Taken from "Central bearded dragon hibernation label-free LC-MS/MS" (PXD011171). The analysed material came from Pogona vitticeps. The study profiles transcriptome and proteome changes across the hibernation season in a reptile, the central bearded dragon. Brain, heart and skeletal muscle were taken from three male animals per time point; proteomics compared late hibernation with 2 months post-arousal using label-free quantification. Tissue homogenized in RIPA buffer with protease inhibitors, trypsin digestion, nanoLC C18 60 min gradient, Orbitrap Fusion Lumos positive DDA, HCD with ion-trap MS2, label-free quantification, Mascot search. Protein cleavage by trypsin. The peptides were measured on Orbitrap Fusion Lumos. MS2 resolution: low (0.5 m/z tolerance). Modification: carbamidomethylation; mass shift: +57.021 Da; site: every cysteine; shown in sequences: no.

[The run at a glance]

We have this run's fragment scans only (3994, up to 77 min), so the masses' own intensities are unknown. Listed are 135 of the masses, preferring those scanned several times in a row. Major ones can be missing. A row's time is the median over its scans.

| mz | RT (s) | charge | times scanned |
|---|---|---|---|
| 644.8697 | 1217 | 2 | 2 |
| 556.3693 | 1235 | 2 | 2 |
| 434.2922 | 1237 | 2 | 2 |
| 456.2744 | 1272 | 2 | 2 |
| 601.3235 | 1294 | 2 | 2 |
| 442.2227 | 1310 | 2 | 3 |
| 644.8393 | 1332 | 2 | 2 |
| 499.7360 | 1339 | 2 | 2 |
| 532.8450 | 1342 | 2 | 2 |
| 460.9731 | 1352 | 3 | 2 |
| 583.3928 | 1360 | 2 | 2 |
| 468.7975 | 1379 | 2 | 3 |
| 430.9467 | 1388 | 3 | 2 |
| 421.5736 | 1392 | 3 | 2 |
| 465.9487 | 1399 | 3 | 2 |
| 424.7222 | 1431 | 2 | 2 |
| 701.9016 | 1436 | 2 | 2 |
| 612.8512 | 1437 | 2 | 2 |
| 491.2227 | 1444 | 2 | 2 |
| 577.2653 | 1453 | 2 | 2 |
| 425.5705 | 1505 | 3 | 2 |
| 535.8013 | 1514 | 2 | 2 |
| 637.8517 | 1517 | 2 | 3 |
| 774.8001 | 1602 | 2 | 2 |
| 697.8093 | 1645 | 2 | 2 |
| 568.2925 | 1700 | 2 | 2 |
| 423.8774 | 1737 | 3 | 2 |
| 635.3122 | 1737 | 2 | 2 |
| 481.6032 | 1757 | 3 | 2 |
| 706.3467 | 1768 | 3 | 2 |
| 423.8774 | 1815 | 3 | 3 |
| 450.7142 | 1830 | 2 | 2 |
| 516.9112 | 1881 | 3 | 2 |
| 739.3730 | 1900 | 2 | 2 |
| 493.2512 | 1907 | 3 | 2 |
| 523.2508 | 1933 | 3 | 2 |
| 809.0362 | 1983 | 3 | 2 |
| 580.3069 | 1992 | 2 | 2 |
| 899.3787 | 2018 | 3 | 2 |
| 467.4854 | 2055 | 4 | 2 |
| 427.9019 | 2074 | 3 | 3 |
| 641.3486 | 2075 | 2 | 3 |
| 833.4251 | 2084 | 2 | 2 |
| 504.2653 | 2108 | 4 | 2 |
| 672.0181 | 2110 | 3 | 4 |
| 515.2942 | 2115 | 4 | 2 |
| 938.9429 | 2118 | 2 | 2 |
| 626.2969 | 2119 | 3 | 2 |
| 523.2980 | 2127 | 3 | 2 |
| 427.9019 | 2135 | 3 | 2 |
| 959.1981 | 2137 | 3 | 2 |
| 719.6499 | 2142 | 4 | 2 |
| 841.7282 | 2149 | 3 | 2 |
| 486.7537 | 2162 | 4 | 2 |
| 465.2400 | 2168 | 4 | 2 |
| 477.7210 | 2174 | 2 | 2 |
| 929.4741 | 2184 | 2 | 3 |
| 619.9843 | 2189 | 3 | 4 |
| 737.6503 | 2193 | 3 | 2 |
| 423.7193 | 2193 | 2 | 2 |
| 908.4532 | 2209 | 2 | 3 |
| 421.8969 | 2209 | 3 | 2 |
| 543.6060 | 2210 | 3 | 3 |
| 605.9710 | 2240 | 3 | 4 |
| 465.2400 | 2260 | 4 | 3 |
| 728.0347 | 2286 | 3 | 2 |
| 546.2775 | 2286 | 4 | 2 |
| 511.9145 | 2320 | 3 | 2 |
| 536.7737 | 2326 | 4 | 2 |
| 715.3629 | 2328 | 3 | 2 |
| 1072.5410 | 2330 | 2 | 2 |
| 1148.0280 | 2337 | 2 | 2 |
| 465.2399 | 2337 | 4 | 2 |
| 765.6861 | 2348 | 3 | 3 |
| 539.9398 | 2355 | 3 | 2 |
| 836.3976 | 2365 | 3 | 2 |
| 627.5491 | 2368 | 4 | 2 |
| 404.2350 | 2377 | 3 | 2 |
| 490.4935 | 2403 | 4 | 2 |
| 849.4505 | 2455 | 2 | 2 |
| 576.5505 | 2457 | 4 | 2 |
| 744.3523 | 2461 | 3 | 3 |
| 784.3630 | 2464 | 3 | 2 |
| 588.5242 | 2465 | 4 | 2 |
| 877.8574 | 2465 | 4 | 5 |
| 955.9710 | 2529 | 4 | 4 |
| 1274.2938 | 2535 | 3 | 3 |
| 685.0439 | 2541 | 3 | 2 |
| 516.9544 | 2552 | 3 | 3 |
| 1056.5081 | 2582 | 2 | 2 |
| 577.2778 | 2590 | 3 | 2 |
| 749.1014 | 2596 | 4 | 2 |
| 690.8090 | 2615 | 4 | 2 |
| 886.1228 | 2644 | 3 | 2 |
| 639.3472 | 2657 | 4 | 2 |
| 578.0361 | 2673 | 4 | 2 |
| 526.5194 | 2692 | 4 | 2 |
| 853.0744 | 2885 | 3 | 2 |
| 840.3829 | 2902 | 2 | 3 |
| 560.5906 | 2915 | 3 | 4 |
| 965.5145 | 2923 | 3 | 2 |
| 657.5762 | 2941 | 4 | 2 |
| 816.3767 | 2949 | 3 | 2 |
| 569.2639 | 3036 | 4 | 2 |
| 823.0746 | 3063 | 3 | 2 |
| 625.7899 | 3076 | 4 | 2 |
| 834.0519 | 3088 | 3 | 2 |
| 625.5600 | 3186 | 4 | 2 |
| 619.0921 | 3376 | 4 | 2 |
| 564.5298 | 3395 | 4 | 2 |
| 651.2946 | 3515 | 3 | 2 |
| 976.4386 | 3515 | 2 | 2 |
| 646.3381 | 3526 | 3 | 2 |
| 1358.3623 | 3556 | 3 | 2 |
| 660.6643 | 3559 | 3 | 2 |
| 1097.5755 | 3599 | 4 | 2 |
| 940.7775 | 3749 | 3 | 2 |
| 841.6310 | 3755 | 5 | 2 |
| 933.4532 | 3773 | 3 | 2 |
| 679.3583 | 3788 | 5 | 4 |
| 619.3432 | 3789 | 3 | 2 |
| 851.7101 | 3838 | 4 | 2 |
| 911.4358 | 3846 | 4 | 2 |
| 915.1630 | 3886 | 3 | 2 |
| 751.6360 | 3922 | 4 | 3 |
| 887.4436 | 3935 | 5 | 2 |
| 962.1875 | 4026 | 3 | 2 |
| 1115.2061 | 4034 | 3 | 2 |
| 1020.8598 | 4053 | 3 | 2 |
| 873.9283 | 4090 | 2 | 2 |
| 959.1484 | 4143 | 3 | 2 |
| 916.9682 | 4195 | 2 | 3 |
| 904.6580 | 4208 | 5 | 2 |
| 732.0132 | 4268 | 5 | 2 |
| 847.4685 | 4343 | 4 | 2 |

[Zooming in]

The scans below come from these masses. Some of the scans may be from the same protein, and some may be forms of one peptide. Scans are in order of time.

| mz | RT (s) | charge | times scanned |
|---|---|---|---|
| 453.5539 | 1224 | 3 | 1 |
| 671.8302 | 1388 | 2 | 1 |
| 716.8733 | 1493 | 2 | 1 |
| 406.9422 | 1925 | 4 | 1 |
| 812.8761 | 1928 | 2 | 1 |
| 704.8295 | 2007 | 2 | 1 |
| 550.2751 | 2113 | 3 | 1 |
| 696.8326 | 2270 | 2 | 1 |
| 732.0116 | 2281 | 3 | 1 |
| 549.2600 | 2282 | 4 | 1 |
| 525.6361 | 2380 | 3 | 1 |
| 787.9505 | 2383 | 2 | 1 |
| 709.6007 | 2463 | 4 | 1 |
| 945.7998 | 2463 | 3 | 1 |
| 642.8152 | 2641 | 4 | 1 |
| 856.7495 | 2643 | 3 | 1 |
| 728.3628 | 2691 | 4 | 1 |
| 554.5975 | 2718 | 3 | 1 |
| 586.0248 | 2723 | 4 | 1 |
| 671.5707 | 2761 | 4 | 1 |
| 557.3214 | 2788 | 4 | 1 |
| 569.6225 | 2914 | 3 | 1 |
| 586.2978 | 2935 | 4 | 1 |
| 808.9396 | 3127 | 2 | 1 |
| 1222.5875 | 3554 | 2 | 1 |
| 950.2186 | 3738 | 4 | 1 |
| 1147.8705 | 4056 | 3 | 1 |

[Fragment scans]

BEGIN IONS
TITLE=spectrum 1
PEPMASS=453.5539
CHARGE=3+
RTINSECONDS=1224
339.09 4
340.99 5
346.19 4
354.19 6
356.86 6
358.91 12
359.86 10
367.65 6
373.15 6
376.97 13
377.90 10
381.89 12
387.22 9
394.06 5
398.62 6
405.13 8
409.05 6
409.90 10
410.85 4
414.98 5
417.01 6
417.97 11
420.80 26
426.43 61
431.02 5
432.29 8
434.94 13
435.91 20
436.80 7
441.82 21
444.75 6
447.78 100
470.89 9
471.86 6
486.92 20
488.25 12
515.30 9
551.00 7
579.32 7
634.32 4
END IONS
Candidate peptides:
#1 EEKHQKQM[Oxidation]ER, 95%
From: Moesin (MSN, A0ABM5EVX4)
Fragment ions: y5(2+) = 354.19; b6-H2O(2+) = 381.89; b3 = 387.22; p-H2O(3+) = 447.78; y7(2+) = 486.92; y4 = 579.32

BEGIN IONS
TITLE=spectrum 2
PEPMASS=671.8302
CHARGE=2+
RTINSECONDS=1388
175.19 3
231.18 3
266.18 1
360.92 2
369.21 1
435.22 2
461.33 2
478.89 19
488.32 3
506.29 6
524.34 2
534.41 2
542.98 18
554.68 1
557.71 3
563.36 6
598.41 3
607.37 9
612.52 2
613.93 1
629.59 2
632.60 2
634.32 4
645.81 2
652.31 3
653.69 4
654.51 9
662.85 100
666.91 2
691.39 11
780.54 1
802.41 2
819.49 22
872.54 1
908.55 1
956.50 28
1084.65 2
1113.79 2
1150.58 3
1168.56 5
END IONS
Candidate peptides:
#1 EEKHQKQMER, 99%
From: Moesin (MSN, A0ABM5EVX4)
Fragment ions: y1 = 175.19; a2 = 231.18; b3-H2O = 369.21; y3 = 435.22; y7(2+) = 478.89; b4-H2O = 506.29; y8(2+) = 542.98; y4 = 563.36; y9-H2O(2+) = 598.41; y9(2+) = 607.37; b5-H2O = 634.32; b5 = 652.31; p-H2O(2+) = 662.85; y5 = 691.39; y6-NH3 = 802.41; y6 = 819.49; b7 = 908.55; y7 = 956.50; b9-H2O = 1150.58; b9 = 1168.56

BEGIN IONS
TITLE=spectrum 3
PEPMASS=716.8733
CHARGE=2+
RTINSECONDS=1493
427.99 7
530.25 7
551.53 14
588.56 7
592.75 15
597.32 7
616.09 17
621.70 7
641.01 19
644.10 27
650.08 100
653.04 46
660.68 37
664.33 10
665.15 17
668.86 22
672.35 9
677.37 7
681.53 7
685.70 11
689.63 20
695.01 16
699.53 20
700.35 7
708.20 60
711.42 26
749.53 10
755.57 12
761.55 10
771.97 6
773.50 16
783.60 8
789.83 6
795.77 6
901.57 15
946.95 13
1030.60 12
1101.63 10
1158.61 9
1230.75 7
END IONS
Candidate peptides:
#1 TTEAEKNERVQK, 99%
From: Moesin (MSN, A0ABM5EVX4)
Fragment ions: y9(2+) = 551.53; y10(2+) = 616.09; b11(2+) = 644.10; p-H2O(2+) = 708.20; y6 = 773.50; y7 = 901.57; y8 = 1030.60; y9 = 1101.63; b10 = 1158.61; y10 = 1230.75

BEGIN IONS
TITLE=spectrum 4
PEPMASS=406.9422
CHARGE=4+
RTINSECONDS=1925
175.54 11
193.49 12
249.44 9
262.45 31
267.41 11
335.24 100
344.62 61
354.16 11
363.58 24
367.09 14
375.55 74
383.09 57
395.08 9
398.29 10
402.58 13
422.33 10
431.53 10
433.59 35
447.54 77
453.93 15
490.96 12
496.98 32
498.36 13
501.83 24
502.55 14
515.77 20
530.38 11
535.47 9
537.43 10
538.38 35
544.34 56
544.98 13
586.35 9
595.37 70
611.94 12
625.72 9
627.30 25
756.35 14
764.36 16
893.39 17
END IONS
Candidate peptides:
#1 HEERPDEHGYISR, 99%
From: Heat shock protein beta-6 (HSPB6, A0A6J0VBQ9)
Fragment ions: b8(3+) = 344.62; y6(2+) = 367.09; b6(2+) = 383.09; p-H2O(4+) = 402.58; y7-H2O(2+) = 422.33; y7(2+) = 431.53; b7(2+) = 447.54; y11(3+) = 453.93; y12(3+) = 496.98; b8(2+) = 515.77; b9-H2O(2+) = 535.47; y9(2+) = 537.43; y4 = 538.38; b9(2+) = 544.34; y5 = 595.37; b10(2+) = 625.72; b6 = 764.36; b7 = 893.39

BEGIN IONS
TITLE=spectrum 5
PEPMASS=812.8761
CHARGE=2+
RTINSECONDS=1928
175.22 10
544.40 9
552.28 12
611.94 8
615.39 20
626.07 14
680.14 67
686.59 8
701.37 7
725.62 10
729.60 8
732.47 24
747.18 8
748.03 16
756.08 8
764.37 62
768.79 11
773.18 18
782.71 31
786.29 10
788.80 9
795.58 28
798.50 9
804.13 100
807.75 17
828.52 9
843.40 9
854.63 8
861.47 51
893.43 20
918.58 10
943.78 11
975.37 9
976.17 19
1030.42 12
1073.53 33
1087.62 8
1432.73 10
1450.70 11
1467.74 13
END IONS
The same neutral mass as scan 4, in a different charge state and at about the same time. Shared peaks include that scan's b6, b7, b9(2+) and b10(2+).
Candidate peptides:
#1 HEERPDEHGYISR, 99%
From: Heat shock protein beta-6 (HSPB6, A0A6J0VBQ9)
Fragment ions: y1 = 175.22; b9(2+) = 544.40; b4 = 552.28; y10(2+) = 615.39; b10(2+) = 626.07; y11(2+) = 680.14; y6 = 732.47; b6-NH3 = 747.18; b6 = 764.37; p-H2O(2+) = 804.13; y7-H2O = 843.40; y7 = 861.47; b7 = 893.43; b8 = 1030.42; y9 = 1073.53; b9 = 1087.62; b12-H2O = 1432.73; b12 = 1450.70

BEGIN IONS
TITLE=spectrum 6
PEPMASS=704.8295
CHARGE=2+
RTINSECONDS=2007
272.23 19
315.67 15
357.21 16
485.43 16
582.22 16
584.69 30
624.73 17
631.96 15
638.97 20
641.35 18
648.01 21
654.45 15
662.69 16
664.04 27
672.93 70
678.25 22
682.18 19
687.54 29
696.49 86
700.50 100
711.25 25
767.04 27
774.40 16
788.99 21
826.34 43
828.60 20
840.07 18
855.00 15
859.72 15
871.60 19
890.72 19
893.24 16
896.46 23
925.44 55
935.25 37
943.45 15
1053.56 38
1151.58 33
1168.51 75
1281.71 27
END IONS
Candidate peptides:
#1 KESEAM[Oxidation]QWQQK, 90%
From: Moesin (MSN, A0ABM5EVX4)
Fragment ions: b10(2+) or y10-H2O(2+) = 631.96; y7 = 935.25; y9 = 1151.58

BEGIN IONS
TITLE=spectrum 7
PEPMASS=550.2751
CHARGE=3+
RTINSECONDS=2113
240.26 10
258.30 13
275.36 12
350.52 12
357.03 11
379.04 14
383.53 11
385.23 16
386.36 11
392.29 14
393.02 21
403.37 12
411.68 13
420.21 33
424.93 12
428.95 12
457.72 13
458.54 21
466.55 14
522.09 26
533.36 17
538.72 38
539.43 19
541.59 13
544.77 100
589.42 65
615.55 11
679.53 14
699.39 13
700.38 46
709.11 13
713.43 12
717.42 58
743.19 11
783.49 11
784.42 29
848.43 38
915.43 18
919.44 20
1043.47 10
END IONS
Candidate peptides:
#1 QKKESEAMQWQQK, 99%
From: Moesin (MSN, A0ABM5EVX4)
Fragment ions: b3 = 385.23; b7-H2O(2+) = 392.29; y3 = 403.37; y6(2+) = 424.93; b8-H2O(2+) = 457.72; y4 = 589.42; y5-H2O = 699.39; y5-NH3 = 700.38; y5 = 717.42; b7-NH3 = 784.42; y6 = 848.43; b8-NH3 = 915.43; y7 = 919.44; b9-NH3 = 1043.47

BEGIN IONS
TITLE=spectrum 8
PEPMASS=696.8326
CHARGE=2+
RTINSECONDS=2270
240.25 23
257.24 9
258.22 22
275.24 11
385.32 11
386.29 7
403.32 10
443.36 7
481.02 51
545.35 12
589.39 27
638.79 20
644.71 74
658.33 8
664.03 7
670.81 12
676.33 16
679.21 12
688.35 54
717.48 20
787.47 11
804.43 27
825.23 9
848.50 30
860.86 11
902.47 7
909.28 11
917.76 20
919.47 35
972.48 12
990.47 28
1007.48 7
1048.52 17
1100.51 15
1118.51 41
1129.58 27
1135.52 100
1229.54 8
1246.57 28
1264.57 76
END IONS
Against scan 7, this peptide measures about 256.15 Da lighter. Recurring here: that scan's y3, y4, y5, y6 and y7.
Candidate peptides:
#1 KESEAMQWQQK, 99%
From: Moesin (MSN, A0ABM5EVX4)
Fragment ions: b2-H2O = 240.25; y2-H2O = 257.24; b2 = 258.22; y2 = 275.24; y3-H2O = 385.32; y3 = 403.32; b5 = 545.35; y4 = 589.39; b6-H2O = 658.33; b6 = 676.33; y5 = 717.48; b7 = 804.43; y6 = 848.50; y7-NH3 = 902.47; y7 = 919.47; b8-H2O = 972.48; b8 = 990.47; y8 = 1048.52; b9-H2O = 1100.51; b9 = 1118.51; y9 = 1135.52; b10-NH3 = 1229.54; b10 = 1246.57; y10 = 1264.57

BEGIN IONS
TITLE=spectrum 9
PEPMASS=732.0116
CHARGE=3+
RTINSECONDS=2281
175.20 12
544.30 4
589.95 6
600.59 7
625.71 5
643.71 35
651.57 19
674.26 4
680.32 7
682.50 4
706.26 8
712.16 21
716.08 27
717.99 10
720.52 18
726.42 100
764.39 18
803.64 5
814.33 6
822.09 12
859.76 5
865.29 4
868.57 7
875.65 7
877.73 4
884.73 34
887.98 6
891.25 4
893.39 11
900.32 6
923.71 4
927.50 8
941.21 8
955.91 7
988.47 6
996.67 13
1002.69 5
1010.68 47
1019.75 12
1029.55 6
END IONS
Compared with scan 4, this peptide measures about 569.27 Da heavier. Recurring here: that scan's b6, b7, b9(2+) and b10(2+). Shifted by that mass, divided by the ion's charge: that scan's y6(2+) to 651.57 (y10(2+) here), y7(2+) to 716.08 (y11(2+) here), y9(2+) to 822.09 (y13(2+) here), y11(3+) to 643.71 (y15(3+) here).
Candidate peptides:
#1 HEERPDEHGYISREFHR, 99%
From: Heat shock protein beta-6 (HSPB6, A0A6J0VBQ9)
Fragment ions: y1 = 175.20; b9(2+) = 544.30; y14(3+) = 600.59; b10(2+) = 625.71; y15(3+) = 643.71; y10(2+) = 651.57; b11(2+) = 682.50; y11(2+) = 716.08; b6 = 764.39; y13(2+) = 822.09; b14(2+) = 868.57; b7 = 893.39; y14(2+) = 900.32; y7-NH3 = 927.50; b16(2+) = 1010.68

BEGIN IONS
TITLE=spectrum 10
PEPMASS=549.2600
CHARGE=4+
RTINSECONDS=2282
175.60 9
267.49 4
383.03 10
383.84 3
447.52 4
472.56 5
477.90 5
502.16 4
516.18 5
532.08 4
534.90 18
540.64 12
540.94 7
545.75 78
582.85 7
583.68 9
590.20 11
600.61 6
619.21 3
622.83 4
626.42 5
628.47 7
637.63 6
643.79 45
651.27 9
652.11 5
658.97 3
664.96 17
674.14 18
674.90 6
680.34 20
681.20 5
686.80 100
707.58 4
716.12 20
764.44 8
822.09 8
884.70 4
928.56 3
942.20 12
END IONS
Same neutral mass as scan 9, in a different charge state and at about the same time. Shared peaks include scan 9's y10(2+), y11(2+), y13(2+) and y15(3+).
Candidate peptides:
#1 HEERPDEHGYISREFHR, 99%
From: Heat shock protein beta-6 (HSPB6, A0A6J0VBQ9)
Fragment ions: b6(2+) or y9-H2O(3+) = 383.03; y9(2+) = 582.85; y15(3+) = 643.79; y10(2+) = 651.27; b16(3+) or b11-NH3(2+) = 674.14; y16(3+) = 686.80; y11(2+) = 716.12; y13(2+) = 822.09; b15(2+) = 942.20

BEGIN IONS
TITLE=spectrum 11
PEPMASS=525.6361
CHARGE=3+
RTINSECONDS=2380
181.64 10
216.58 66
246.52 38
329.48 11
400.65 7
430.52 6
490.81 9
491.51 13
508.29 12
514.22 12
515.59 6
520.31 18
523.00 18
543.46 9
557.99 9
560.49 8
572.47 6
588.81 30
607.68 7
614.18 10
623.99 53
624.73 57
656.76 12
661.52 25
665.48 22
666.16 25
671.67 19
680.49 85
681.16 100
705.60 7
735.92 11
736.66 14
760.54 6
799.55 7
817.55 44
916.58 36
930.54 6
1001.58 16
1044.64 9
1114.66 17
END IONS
Candidate peptides:
#1 SQIAMKVGVTAKDVK, 99%
From: Malate dehydrogenase (MDH1, A0A6J0UFW8)
Fragment ions: b2 = 216.58; y2 = 246.52; b3 = 329.48; b10(2+) = 508.29; y10-H2O(2+) or b5-NH3 = 514.22; y10(2+) = 523.00; y5-NH3 = 543.46; y5 = 560.49; y11(2+) = 588.81; y12(2+) = 623.99; b13-H2O(2+) = 656.76; y6 = 661.52; b13(2+) = 665.48; y13-H2O(2+) = 671.67; y13(2+) = 680.49; y7 = 760.54; y8-H2O = 799.55; y8 = 817.55; y9 = 916.58; y10 = 1044.64

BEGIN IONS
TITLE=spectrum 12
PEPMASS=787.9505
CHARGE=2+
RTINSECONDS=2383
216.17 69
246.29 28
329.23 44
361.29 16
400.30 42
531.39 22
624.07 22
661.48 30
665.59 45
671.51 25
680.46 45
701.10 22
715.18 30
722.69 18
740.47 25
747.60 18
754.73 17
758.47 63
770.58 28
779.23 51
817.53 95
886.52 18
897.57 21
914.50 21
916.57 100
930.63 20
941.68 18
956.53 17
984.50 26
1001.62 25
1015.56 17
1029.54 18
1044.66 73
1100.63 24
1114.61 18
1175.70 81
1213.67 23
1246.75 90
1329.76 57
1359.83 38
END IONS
The same neutral mass as scan 11, at another charge and at about the same time. Recurring here: scan 11's b13(2+), y2, y6, y8, y9, y10, y12(2+) and y13(2+).
Candidate peptides:
#1 SQIAMKVGVTAKDVK, 99%
From: Malate dehydrogenase (MDH1, A0A6J0UFW8)
Fragment ions: b2 = 216.17; y2 = 246.29; b3 = 329.23; y3 = 361.29; b4 = 400.30; b5 = 531.39; y12(2+) = 624.07; y6 = 661.48; b13(2+) = 665.59; y13-H2O(2+) = 671.51; y13(2+) = 680.46; b14(2+) = 715.18; b7-H2O = 740.47; b7 = 758.47; p-H2O(2+) = 779.23; y8 = 817.53; a9 = 886.52; b9-NH3 = 897.57; b9 = 914.50; y9 = 916.57; b10 = 1015.56; y10 = 1044.66; y11 = 1175.70; y12 = 1246.75; b13 = 1329.76; y13 = 1359.83

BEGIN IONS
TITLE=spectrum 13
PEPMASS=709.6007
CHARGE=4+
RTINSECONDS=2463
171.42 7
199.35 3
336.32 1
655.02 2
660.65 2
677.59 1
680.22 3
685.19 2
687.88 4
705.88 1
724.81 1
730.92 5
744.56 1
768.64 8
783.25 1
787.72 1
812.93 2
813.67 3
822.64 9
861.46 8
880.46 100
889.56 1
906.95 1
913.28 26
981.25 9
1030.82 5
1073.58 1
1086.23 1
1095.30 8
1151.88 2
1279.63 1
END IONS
Candidate peptides:
#1 VVGDYIEVHAKHEERPDEHGYISR, 90%
From: Heat shock protein beta-6 (HSPB6, A0A6J0VBQ9)
Fragment ions: b2 = 199.35; y11(2+) = 680.22; y20(3+) = 822.64; y7 = 861.46; y16(2+) = 981.25; y17(2+) = 1030.82; y18(2+) = 1095.30

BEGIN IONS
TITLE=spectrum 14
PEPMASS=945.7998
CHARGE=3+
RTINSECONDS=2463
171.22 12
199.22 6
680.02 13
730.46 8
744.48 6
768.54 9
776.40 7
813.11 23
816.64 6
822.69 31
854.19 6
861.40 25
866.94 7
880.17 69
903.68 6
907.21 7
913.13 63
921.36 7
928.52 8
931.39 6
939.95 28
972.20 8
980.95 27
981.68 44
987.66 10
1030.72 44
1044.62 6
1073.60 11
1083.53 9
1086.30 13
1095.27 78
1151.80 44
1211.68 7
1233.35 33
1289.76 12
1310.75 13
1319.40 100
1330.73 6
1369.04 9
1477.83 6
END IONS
Same neutral mass as scan 13, in a different charge state and at about the same time. Recurring here: scan 13's b2, y7, y11(2+), y16(2+), y17(2+), y18(2+) and y20(3+).
Candidate peptides:
#1 VVGDYIEVHAKHEERPDEHGYISR, 99%
From: Heat shock protein beta-6 (HSPB6, A0A6J0VBQ9)
Fragment ions: a2 = 171.22; b2 = 199.22; y11(2+) = 680.02; y12(2+) = 744.48; b7 = 776.40; y13(2+) = 813.11; y20(3+) = 822.69; y7 = 861.40; y22(3+) = 880.17; b16-H2O(2+) = 921.36; p-H2O(3+) = 939.95; y16-H2O(2+) = 972.20; y16(2+) = 980.95; y17(2+) = 1030.72; y9 = 1073.60; b10 = 1083.53; y18-H2O(2+) = 1086.30; y18(2+) = 1095.27; y19(2+) = 1151.80; b11 = 1211.68; y20(2+) = 1233.35; y22(2+) = 1319.40; b12-H2O = 1330.73; y23(2+) = 1369.04; b13 = 1477.83

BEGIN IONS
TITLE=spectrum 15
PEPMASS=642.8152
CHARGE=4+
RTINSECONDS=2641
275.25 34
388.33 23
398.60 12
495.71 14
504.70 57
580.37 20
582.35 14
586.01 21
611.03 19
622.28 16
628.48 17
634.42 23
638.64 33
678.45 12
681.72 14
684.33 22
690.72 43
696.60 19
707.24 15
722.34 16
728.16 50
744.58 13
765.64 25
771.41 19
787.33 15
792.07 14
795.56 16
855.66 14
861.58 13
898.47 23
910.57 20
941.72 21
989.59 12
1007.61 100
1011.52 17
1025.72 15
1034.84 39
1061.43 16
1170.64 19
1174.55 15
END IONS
Candidate peptides:
#1 NCIIWGNHSSTQYPDVNHAKVK, 99%
From: Malate dehydrogenase (MDH1, A0A6J0UFW8)
Fragment ions: b2 = 275.25; b3 = 388.33; y7(2+) = 398.60; y9(2+) = 504.70; y5 = 582.35; p-H2O(4+) = 638.64; y6-H2O = 678.45; y6 = 696.60; y19(3+) = 728.16; y20(3+) = 765.64; y14(2+) = 787.33; y7 = 795.56; y8 = 910.57; y17(2+) = 941.72; y9-H2O = 989.59; y9 = 1007.61; y18-H2O(2+) = 1025.72; y18(2+) = 1034.84; y10 = 1170.64

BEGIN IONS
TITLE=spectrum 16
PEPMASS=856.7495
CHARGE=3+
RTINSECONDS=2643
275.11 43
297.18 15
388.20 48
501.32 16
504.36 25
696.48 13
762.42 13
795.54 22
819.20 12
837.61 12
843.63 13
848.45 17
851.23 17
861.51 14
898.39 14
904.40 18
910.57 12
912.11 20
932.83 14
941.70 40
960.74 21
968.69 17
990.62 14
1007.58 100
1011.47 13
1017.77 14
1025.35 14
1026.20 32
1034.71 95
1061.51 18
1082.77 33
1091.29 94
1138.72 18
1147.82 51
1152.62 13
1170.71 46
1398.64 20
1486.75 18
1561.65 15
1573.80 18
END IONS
The same neutral mass as scan 15, at another charge and at about the same time. Recurring here: scan 15's y6, y7, y8, y9, y9(2+), y10, y17(2+) and y18(2+).
Candidate peptides:
#1 NCIIWGNHSSTQYPDVNHAKVK, 99%
From: Malate dehydrogenase (MDH1, A0A6J0UFW8)
Fragment ions: b2 = 275.11; b3 = 388.20; b4 = 501.32; y9(2+) = 504.36; y6 = 696.48; y7 = 795.54; y8 = 910.57; y17(2+) = 941.70; y9-NH3 = 990.62; y9 = 1007.58; y18(2+) = 1034.71; y19(2+) = 1091.29; y20-H2O(2+) = 1138.72; y20(2+) = 1147.82; y10-H2O = 1152.62; y10 = 1170.71; b12 = 1398.64; y13 = 1486.75; b13 = 1561.65; y14 = 1573.80

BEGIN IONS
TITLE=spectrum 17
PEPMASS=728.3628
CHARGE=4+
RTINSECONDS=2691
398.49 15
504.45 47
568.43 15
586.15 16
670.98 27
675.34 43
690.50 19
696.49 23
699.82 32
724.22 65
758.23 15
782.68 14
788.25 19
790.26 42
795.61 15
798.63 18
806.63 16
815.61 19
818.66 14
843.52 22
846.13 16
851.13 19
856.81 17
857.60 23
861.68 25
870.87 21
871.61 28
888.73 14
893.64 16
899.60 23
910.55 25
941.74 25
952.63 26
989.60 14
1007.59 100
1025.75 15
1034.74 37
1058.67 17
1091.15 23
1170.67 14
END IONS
Against scan 15, the neutral mass is about 342.19 Da heavier. Recurring here: that scan's y7, y7(2+), y8, y9, y9(2+), y10, y17(2+) and y18(2+).
Candidate peptides:
#1 DVKNCIIWGNHSSTQYPDVNHAKVK, 99%
From: Malate dehydrogenase (MDH1, A0A6J0UFW8)
Fragment ions: y7(2+) = 398.49; y9(2+) = 504.45; y10(2+) = 586.15; y6 = 696.49; p-H2O(4+) = 724.22; y7 = 795.61; b7 = 843.52; b15(2+) = 870.87; y23(3+) = 899.60; y8 = 910.55; y17(2+) = 941.74; b16(2+) = 952.63; y9-H2O = 989.60; y9 = 1007.59; y18(2+) = 1034.74; b18(2+) or a9 = 1058.67; y19(2+) = 1091.15; y10 = 1170.67

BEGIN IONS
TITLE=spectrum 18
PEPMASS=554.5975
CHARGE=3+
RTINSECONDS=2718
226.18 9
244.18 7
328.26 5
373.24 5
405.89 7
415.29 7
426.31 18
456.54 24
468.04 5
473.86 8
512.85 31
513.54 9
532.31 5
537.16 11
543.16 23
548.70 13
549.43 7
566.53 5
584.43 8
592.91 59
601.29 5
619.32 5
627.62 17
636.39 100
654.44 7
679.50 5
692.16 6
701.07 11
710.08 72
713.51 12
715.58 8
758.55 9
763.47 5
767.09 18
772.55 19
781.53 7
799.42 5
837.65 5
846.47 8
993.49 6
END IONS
Candidate peptides:
#1 ENFSCLTRLDHNR, 99%
From: Malate dehydrogenase (MDH1, A0A6J0UFW8)
Fragment ions: b2-H2O = 226.18; b2 = 244.18; b3-H2O = 373.24; y6(2+) = 405.89; y3 = 426.31; y7(2+) = 456.54; y11(3+) = 473.86; y8(2+) = 512.85; p-H2O(3+) = 548.70; y9(2+) = 592.91; y10-H2O(2+) = 627.62; y10(2+) = 636.39; y5 = 654.44; y11-H2O(2+) = 701.07; y11(2+) = 710.08; y12(2+) = 767.09

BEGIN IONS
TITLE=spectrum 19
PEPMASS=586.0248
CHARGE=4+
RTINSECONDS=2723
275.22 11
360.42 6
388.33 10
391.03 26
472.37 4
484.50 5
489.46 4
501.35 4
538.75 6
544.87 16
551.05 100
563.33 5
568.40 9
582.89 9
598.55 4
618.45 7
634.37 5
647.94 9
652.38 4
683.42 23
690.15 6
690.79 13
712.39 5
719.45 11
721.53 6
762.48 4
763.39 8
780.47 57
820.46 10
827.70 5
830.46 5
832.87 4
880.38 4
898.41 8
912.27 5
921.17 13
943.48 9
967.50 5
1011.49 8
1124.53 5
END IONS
Relative to scan 16, this peptide measures about 227.16 Da lighter. Recurring here: scan 16's b2, b3 and b4. Moved by the same mass, divided by the ion's charge: scan 16's y7 to 568.40 (y5 here), y8 to 683.42 (y6 here), y9 to 780.47 (y7 here), y9(2+) to 391.03 (y7(2+) here), y10 to 943.48 (y8 here).
Candidate peptides:
#1 NCIIWGNHSSTQYPDVNHAK, 90%
From: Malate dehydrogenase (MDH1, A0A6J0UFW8)
Fragment ions: b2 = 275.22; b3 = 388.33; y7(2+) = 391.03; y8(2+) = 472.37; b4 = 501.35; y5 = 568.40; y6 = 683.42; b12-H2O(2+) = 690.79; y7-H2O = 762.48; y7-NH3 = 763.39; y7 = 780.47; y16(2+) = 921.17; y8 = 943.48; a8 = 967.50

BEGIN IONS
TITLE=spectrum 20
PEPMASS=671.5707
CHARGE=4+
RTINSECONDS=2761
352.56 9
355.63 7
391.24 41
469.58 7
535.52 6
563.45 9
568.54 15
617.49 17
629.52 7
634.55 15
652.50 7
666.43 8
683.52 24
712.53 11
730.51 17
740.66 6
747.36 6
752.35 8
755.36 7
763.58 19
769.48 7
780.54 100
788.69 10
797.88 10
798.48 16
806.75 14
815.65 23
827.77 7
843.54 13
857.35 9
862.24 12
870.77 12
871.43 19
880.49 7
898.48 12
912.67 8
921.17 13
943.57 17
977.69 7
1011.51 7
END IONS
Relative to scan 17, the neutral mass is about 227.17 Da lighter. Shared peaks include scan 17's b7. Moved by the same mass, divided by the ion's charge: scan 17's y7 to 568.54 (y5 here), y8 to 683.52 (y6 here), y9 to 780.54 (y7 here), y10 to 943.57 (y8 here), y18(2+) to 921.17 (y16(2+) here).
Candidate peptides:
#1 DVKNCIIWGNHSSTQYPDVNHAK, 99%
From: Malate dehydrogenase (MDH1, A0A6J0UFW8)
Fragment ions: y5 = 568.54; b5 = 617.49; y6-NH3 = 666.43; y6 = 683.52; b6-H2O = 712.53; b6 = 730.51; y7-NH3 = 763.58; y7 = 780.54; b7 = 843.54; b15-H2O(2+) = 862.24; y16(2+) = 921.17; y8 = 943.57; y17(2+) = 977.69

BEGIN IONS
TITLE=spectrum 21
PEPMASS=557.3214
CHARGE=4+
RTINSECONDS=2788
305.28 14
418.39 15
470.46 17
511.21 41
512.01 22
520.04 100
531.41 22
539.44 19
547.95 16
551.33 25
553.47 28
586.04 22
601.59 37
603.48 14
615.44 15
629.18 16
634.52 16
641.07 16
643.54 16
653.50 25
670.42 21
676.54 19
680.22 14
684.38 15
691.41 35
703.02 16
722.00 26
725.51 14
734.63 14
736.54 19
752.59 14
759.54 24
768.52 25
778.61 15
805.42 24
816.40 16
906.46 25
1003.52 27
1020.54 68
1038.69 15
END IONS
Candidate peptides:
#1 KTVKVIVVGNPANTNCLIASK, 99%
From: Malate dehydrogenase (MDH1, A0A6J0UFW8)
Fragment ions: y3 = 305.28; y4 = 418.39; b10(2+) = 520.04; y5 = 531.41; y13(2+) = 680.22; y6 = 691.41; b15-H2O(2+) = 759.54; b7 or b15(2+) = 768.52; y7 = 805.42; y8 = 906.46; y9-NH3 = 1003.52; y9 = 1020.54; b10 = 1038.69

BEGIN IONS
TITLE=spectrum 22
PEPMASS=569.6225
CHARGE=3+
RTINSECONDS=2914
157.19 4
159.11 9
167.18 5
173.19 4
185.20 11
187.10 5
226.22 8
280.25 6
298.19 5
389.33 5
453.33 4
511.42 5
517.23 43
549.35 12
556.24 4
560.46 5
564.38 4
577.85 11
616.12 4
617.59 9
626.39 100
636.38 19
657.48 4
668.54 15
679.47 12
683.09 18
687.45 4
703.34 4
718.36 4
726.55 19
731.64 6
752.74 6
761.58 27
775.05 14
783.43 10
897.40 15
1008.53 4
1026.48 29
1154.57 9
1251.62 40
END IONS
Candidate peptides:
#1 SAPSIPKENFSCLTR, 99%
From: Malate dehydrogenase (MDH1, A0A6J0UFW8)
Fragment ions: y1-H2O = 157.19; b2 = 159.11; y3 = 389.33; y13(3+) = 517.23; y4 = 549.35; y9(2+) = 577.85; y10-H2O(2+) = 617.59; y10(2+) = 626.39; y5 = 636.38; y11(2+) = 683.09; y12(2+) = 726.55; y13(2+) = 775.05; y6 = 783.43; y7 = 897.40; y8-H2O = 1008.53; y8 = 1026.48; y9 = 1154.57; y10 = 1251.62

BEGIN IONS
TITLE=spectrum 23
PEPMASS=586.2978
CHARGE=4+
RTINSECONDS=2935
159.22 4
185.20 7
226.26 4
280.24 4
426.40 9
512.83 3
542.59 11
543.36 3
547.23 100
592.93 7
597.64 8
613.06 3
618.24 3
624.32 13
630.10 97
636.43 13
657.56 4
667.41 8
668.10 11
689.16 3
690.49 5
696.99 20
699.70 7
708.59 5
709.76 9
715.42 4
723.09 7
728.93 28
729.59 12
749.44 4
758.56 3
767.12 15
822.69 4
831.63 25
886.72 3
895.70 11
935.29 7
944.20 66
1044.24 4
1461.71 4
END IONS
Against scan 22, the neutral mass is about 635.32 Da heavier. Recurring here: scan 22's b2. Moved by the same mass, divided by the ion's charge: scan 22's y9(2+) to 895.70 (y14(2+) here), y10(2+) to 944.20 (y15(2+) here), y12(2+) to 1044.24 (y17(2+) here), y13(3+) to 728.93 (y18(3+) here).
Candidate peptides:
#1 SAPSIPKENFSCLTRLDHNR, 99%
From: Malate dehydrogenase (MDH1, A0A6J0UFW8)
Fragment ions: b2 = 159.22; y3 = 426.40; y8(2+) = 512.83; y9(2+) = 592.93; y14(3+) = 597.64; y15(3+) = 630.10; y10(2+) = 636.43; y16(3+) = 667.41; y11(2+) = 709.76; y18(3+) = 728.93; y12(2+) or b14(2+) = 767.12; y13(2+) = 831.63; y14(2+) = 895.70; y15(2+) = 944.20; y17(2+) = 1044.24

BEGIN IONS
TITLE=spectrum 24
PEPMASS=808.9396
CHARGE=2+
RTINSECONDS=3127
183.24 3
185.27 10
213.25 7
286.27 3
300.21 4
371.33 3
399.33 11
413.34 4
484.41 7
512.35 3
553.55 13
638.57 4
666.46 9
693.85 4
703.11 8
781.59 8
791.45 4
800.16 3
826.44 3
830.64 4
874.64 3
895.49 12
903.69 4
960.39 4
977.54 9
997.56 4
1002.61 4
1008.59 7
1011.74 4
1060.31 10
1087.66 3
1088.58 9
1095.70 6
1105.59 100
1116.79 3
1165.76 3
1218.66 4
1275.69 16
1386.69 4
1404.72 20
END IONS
Candidate peptides:
#1 IVEGLPINDFSREK, 99%
From: Malate dehydrogenase (MDH1, A0A6J0UFW8)
Fragment ions: a2 = 185.27; b2 = 213.25; a4 = 371.33; b4 = 399.33; a5 = 484.41; b5 = 512.35; y9(2+) = 553.55; y11(2+) = 638.57; y5 = 666.46; y12(2+) = 703.11; y6 = 781.59; p-H2O(2+) = 800.16; y7 = 895.49; y8 = 1008.59; y9-H2O = 1087.66; y9-NH3 = 1088.58; y9 = 1105.59; y10 = 1218.66; y11 = 1275.69; y12-H2O = 1386.69; y12 = 1404.72

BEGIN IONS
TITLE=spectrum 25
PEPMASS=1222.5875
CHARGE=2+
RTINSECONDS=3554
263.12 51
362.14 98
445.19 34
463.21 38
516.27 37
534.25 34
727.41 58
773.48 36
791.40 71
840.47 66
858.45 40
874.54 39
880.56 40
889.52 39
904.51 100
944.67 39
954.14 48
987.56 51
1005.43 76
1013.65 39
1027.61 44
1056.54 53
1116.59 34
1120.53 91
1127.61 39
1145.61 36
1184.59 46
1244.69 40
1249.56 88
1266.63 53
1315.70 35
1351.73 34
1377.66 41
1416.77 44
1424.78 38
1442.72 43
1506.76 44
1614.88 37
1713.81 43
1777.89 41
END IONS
Candidate peptides:
#1 M[Oxidation]DVTAKELTDEKETAVEFLSTA, 99%
From: Malate dehydrogenase (MDH1, A0A6J0UFW8)
Fragment ions: b2 = 263.12; b3 = 362.14; b4-H2O = 445.19; b4 = 463.21; b5-H2O = 516.27; b5 = 534.25; b7 = 791.40; b16(2+) = 889.52; b8 = 904.51; b17(2+) = 954.14; b9-H2O = 987.56; b9 = 1005.43; b18(2+) = 1027.61; b10 = 1120.53; b20(2+) = 1127.61; b11 = 1249.56; b12 = 1377.66; b13 = 1506.76; b16 = 1777.89

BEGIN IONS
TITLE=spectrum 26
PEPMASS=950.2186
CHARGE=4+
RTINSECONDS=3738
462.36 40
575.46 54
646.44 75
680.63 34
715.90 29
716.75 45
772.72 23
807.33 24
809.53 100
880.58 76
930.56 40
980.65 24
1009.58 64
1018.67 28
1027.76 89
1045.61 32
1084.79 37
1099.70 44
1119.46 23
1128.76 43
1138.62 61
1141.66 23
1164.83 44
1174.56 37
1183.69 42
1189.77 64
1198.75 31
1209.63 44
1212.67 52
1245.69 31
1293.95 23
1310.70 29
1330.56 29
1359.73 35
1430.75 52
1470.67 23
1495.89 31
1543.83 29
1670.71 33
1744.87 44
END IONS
Candidate peptides:
#1 TMGSLNERPIIFALSNPTGKAECTAEEAYALTEGR, 99%
From: Malic enzyme (ME2, A0A6J0V1B4)
Fragment ions: y4 = 462.36; y5 = 575.46; y6 = 646.44; b12(2+) = 680.63; b13(2+) = 715.90; b14(2+) = 772.72; y7 = 809.53; y8 = 880.58; b26(3+) = 930.56; y9 = 1009.58; y19-H2O(2+) = 1018.67; y19(2+) = 1027.76; y20(2+) = 1084.79; b10 = 1099.70; y21-H2O(2+) or y21-NH3(2+) = 1119.46; y10 = 1138.62; y31(3+) = 1141.66; b22(2+) = 1164.83; y11 = 1209.63; b11 = 1212.67; y24(2+) = 1293.95; y12 = 1310.70; b25(2+) = 1330.56; b12 = 1359.73; b13 = 1430.75; y13 = 1470.67; b14 = 1543.83; y15 = 1670.71; b16 = 1744.87

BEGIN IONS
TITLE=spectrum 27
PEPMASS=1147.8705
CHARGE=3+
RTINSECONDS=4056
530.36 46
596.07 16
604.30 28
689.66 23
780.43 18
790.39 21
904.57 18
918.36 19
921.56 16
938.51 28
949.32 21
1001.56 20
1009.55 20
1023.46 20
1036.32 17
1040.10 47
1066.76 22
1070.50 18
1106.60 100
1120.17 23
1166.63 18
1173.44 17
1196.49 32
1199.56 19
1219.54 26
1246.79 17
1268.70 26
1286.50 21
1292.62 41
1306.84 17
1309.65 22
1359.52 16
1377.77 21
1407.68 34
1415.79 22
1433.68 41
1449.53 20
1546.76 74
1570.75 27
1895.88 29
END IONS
Candidate peptides:
#1 SKIWNYEYDSFLPDLYDWPASASYPQKAS, 90%
From: Malic enzyme (ME2, A0A6J0V1B4)
Fragment ions: y5 = 530.36; y7 = 780.43; b7 = 921.56; y9 = 938.51; y10 = 1009.55; b17-H2O(2+) = 1066.76; y11 = 1106.60; b9 = 1199.56; b10 = 1286.50; y12 = 1292.62; y13 = 1407.68; b11 = 1433.68; b12 = 1546.76; y14 = 1570.75; y17 = 1895.88

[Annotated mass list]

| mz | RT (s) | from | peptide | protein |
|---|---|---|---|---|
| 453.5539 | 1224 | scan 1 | EEKHQKQM[Oxidation]ER | MSN |
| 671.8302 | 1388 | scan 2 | EEKHQKQMER | MSN |
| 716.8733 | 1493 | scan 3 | TTEAEKNERVQK | MSN |
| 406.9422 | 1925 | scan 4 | HEERPDEHGYISR | HSPB6 |
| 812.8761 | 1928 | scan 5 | HEERPDEHGYISR | HSPB6 |
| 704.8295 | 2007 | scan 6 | KESEAM[Oxidation]QWQQK | MSN |
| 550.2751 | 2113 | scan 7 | QKKESEAMQWQQK | MSN |
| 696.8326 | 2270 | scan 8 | KESEAMQWQQK | MSN |
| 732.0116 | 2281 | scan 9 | HEERPDEHGYISREFHR | HSPB6 |
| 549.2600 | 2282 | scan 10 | HEERPDEHGYISREFHR | HSPB6 |
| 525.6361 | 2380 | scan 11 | SQIAMKVGVTAKDVK | MDH1 |
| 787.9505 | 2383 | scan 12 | SQIAMKVGVTAKDVK | MDH1 |
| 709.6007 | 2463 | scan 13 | VVGDYIEVHAKHEERPDEHGYISR | HSPB6 |
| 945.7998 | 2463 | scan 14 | VVGDYIEVHAKHEERPDEHGYISR | HSPB6 |
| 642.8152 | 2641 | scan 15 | NCIIWGNHSSTQYPDVNHAKVK | MDH1 |
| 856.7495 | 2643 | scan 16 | NCIIWGNHSSTQYPDVNHAKVK | MDH1 |
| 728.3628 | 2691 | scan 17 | DVKNCIIWGNHSSTQYPDVNHAKVK | MDH1 |
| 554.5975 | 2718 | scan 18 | ENFSCLTRLDHNR | MDH1 |
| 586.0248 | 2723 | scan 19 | NCIIWGNHSSTQYPDVNHAK | MDH1 |
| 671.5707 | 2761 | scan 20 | DVKNCIIWGNHSSTQYPDVNHAK | MDH1 |
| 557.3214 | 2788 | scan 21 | KTVKVIVVGNPANTNCLIASK | MDH1 |
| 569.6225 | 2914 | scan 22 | SAPSIPKENFSCLTR | MDH1 |
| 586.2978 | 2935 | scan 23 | SAPSIPKENFSCLTRLDHNR | MDH1 |
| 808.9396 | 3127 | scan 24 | IVEGLPINDFSREK | MDH1 |
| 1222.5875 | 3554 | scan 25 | M[Oxidation]DVTAKELTDEKETAVEFLSTA | MDH1 |
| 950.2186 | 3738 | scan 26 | TMGSLNERPIIFALSNPTGKAECTAEEAYALTEGR | ME2 |
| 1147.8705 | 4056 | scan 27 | SKIWNYEYDSFLPDLYDWPASASYPQKAS | ME2 |

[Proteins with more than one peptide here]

- Scans 1, 2, 3, 6, 7 and 8: 4 peptides of Moesin (MSN, A0ABM5EVX4). These scans cover residues 311-320, 436-448 and 512-523 of its 580 residues.
- Scans 4, 5, 9, 10, 13 and 14: 3 peptides of Heat shock protein beta-6 (HSPB6, A0A6J0VBQ9). These scans cover residues 92-119 of its 171 residues.
- Scans 11, 12, 15, 16, 17, 18, 19, 20, 21, 22, 23, 24 and 25: 11 peptides of Malate dehydrogenase (MDH1, A0A6J0UFW8). These scans cover residues 122-162, 165-201 and 299-334 of its 334 residues.
- Scans 26 and 27: 2 peptides of Malic enzyme (ME2, A0A6J0V1B4). These scans cover residues 406-440 and 555-583 of its 583 residues.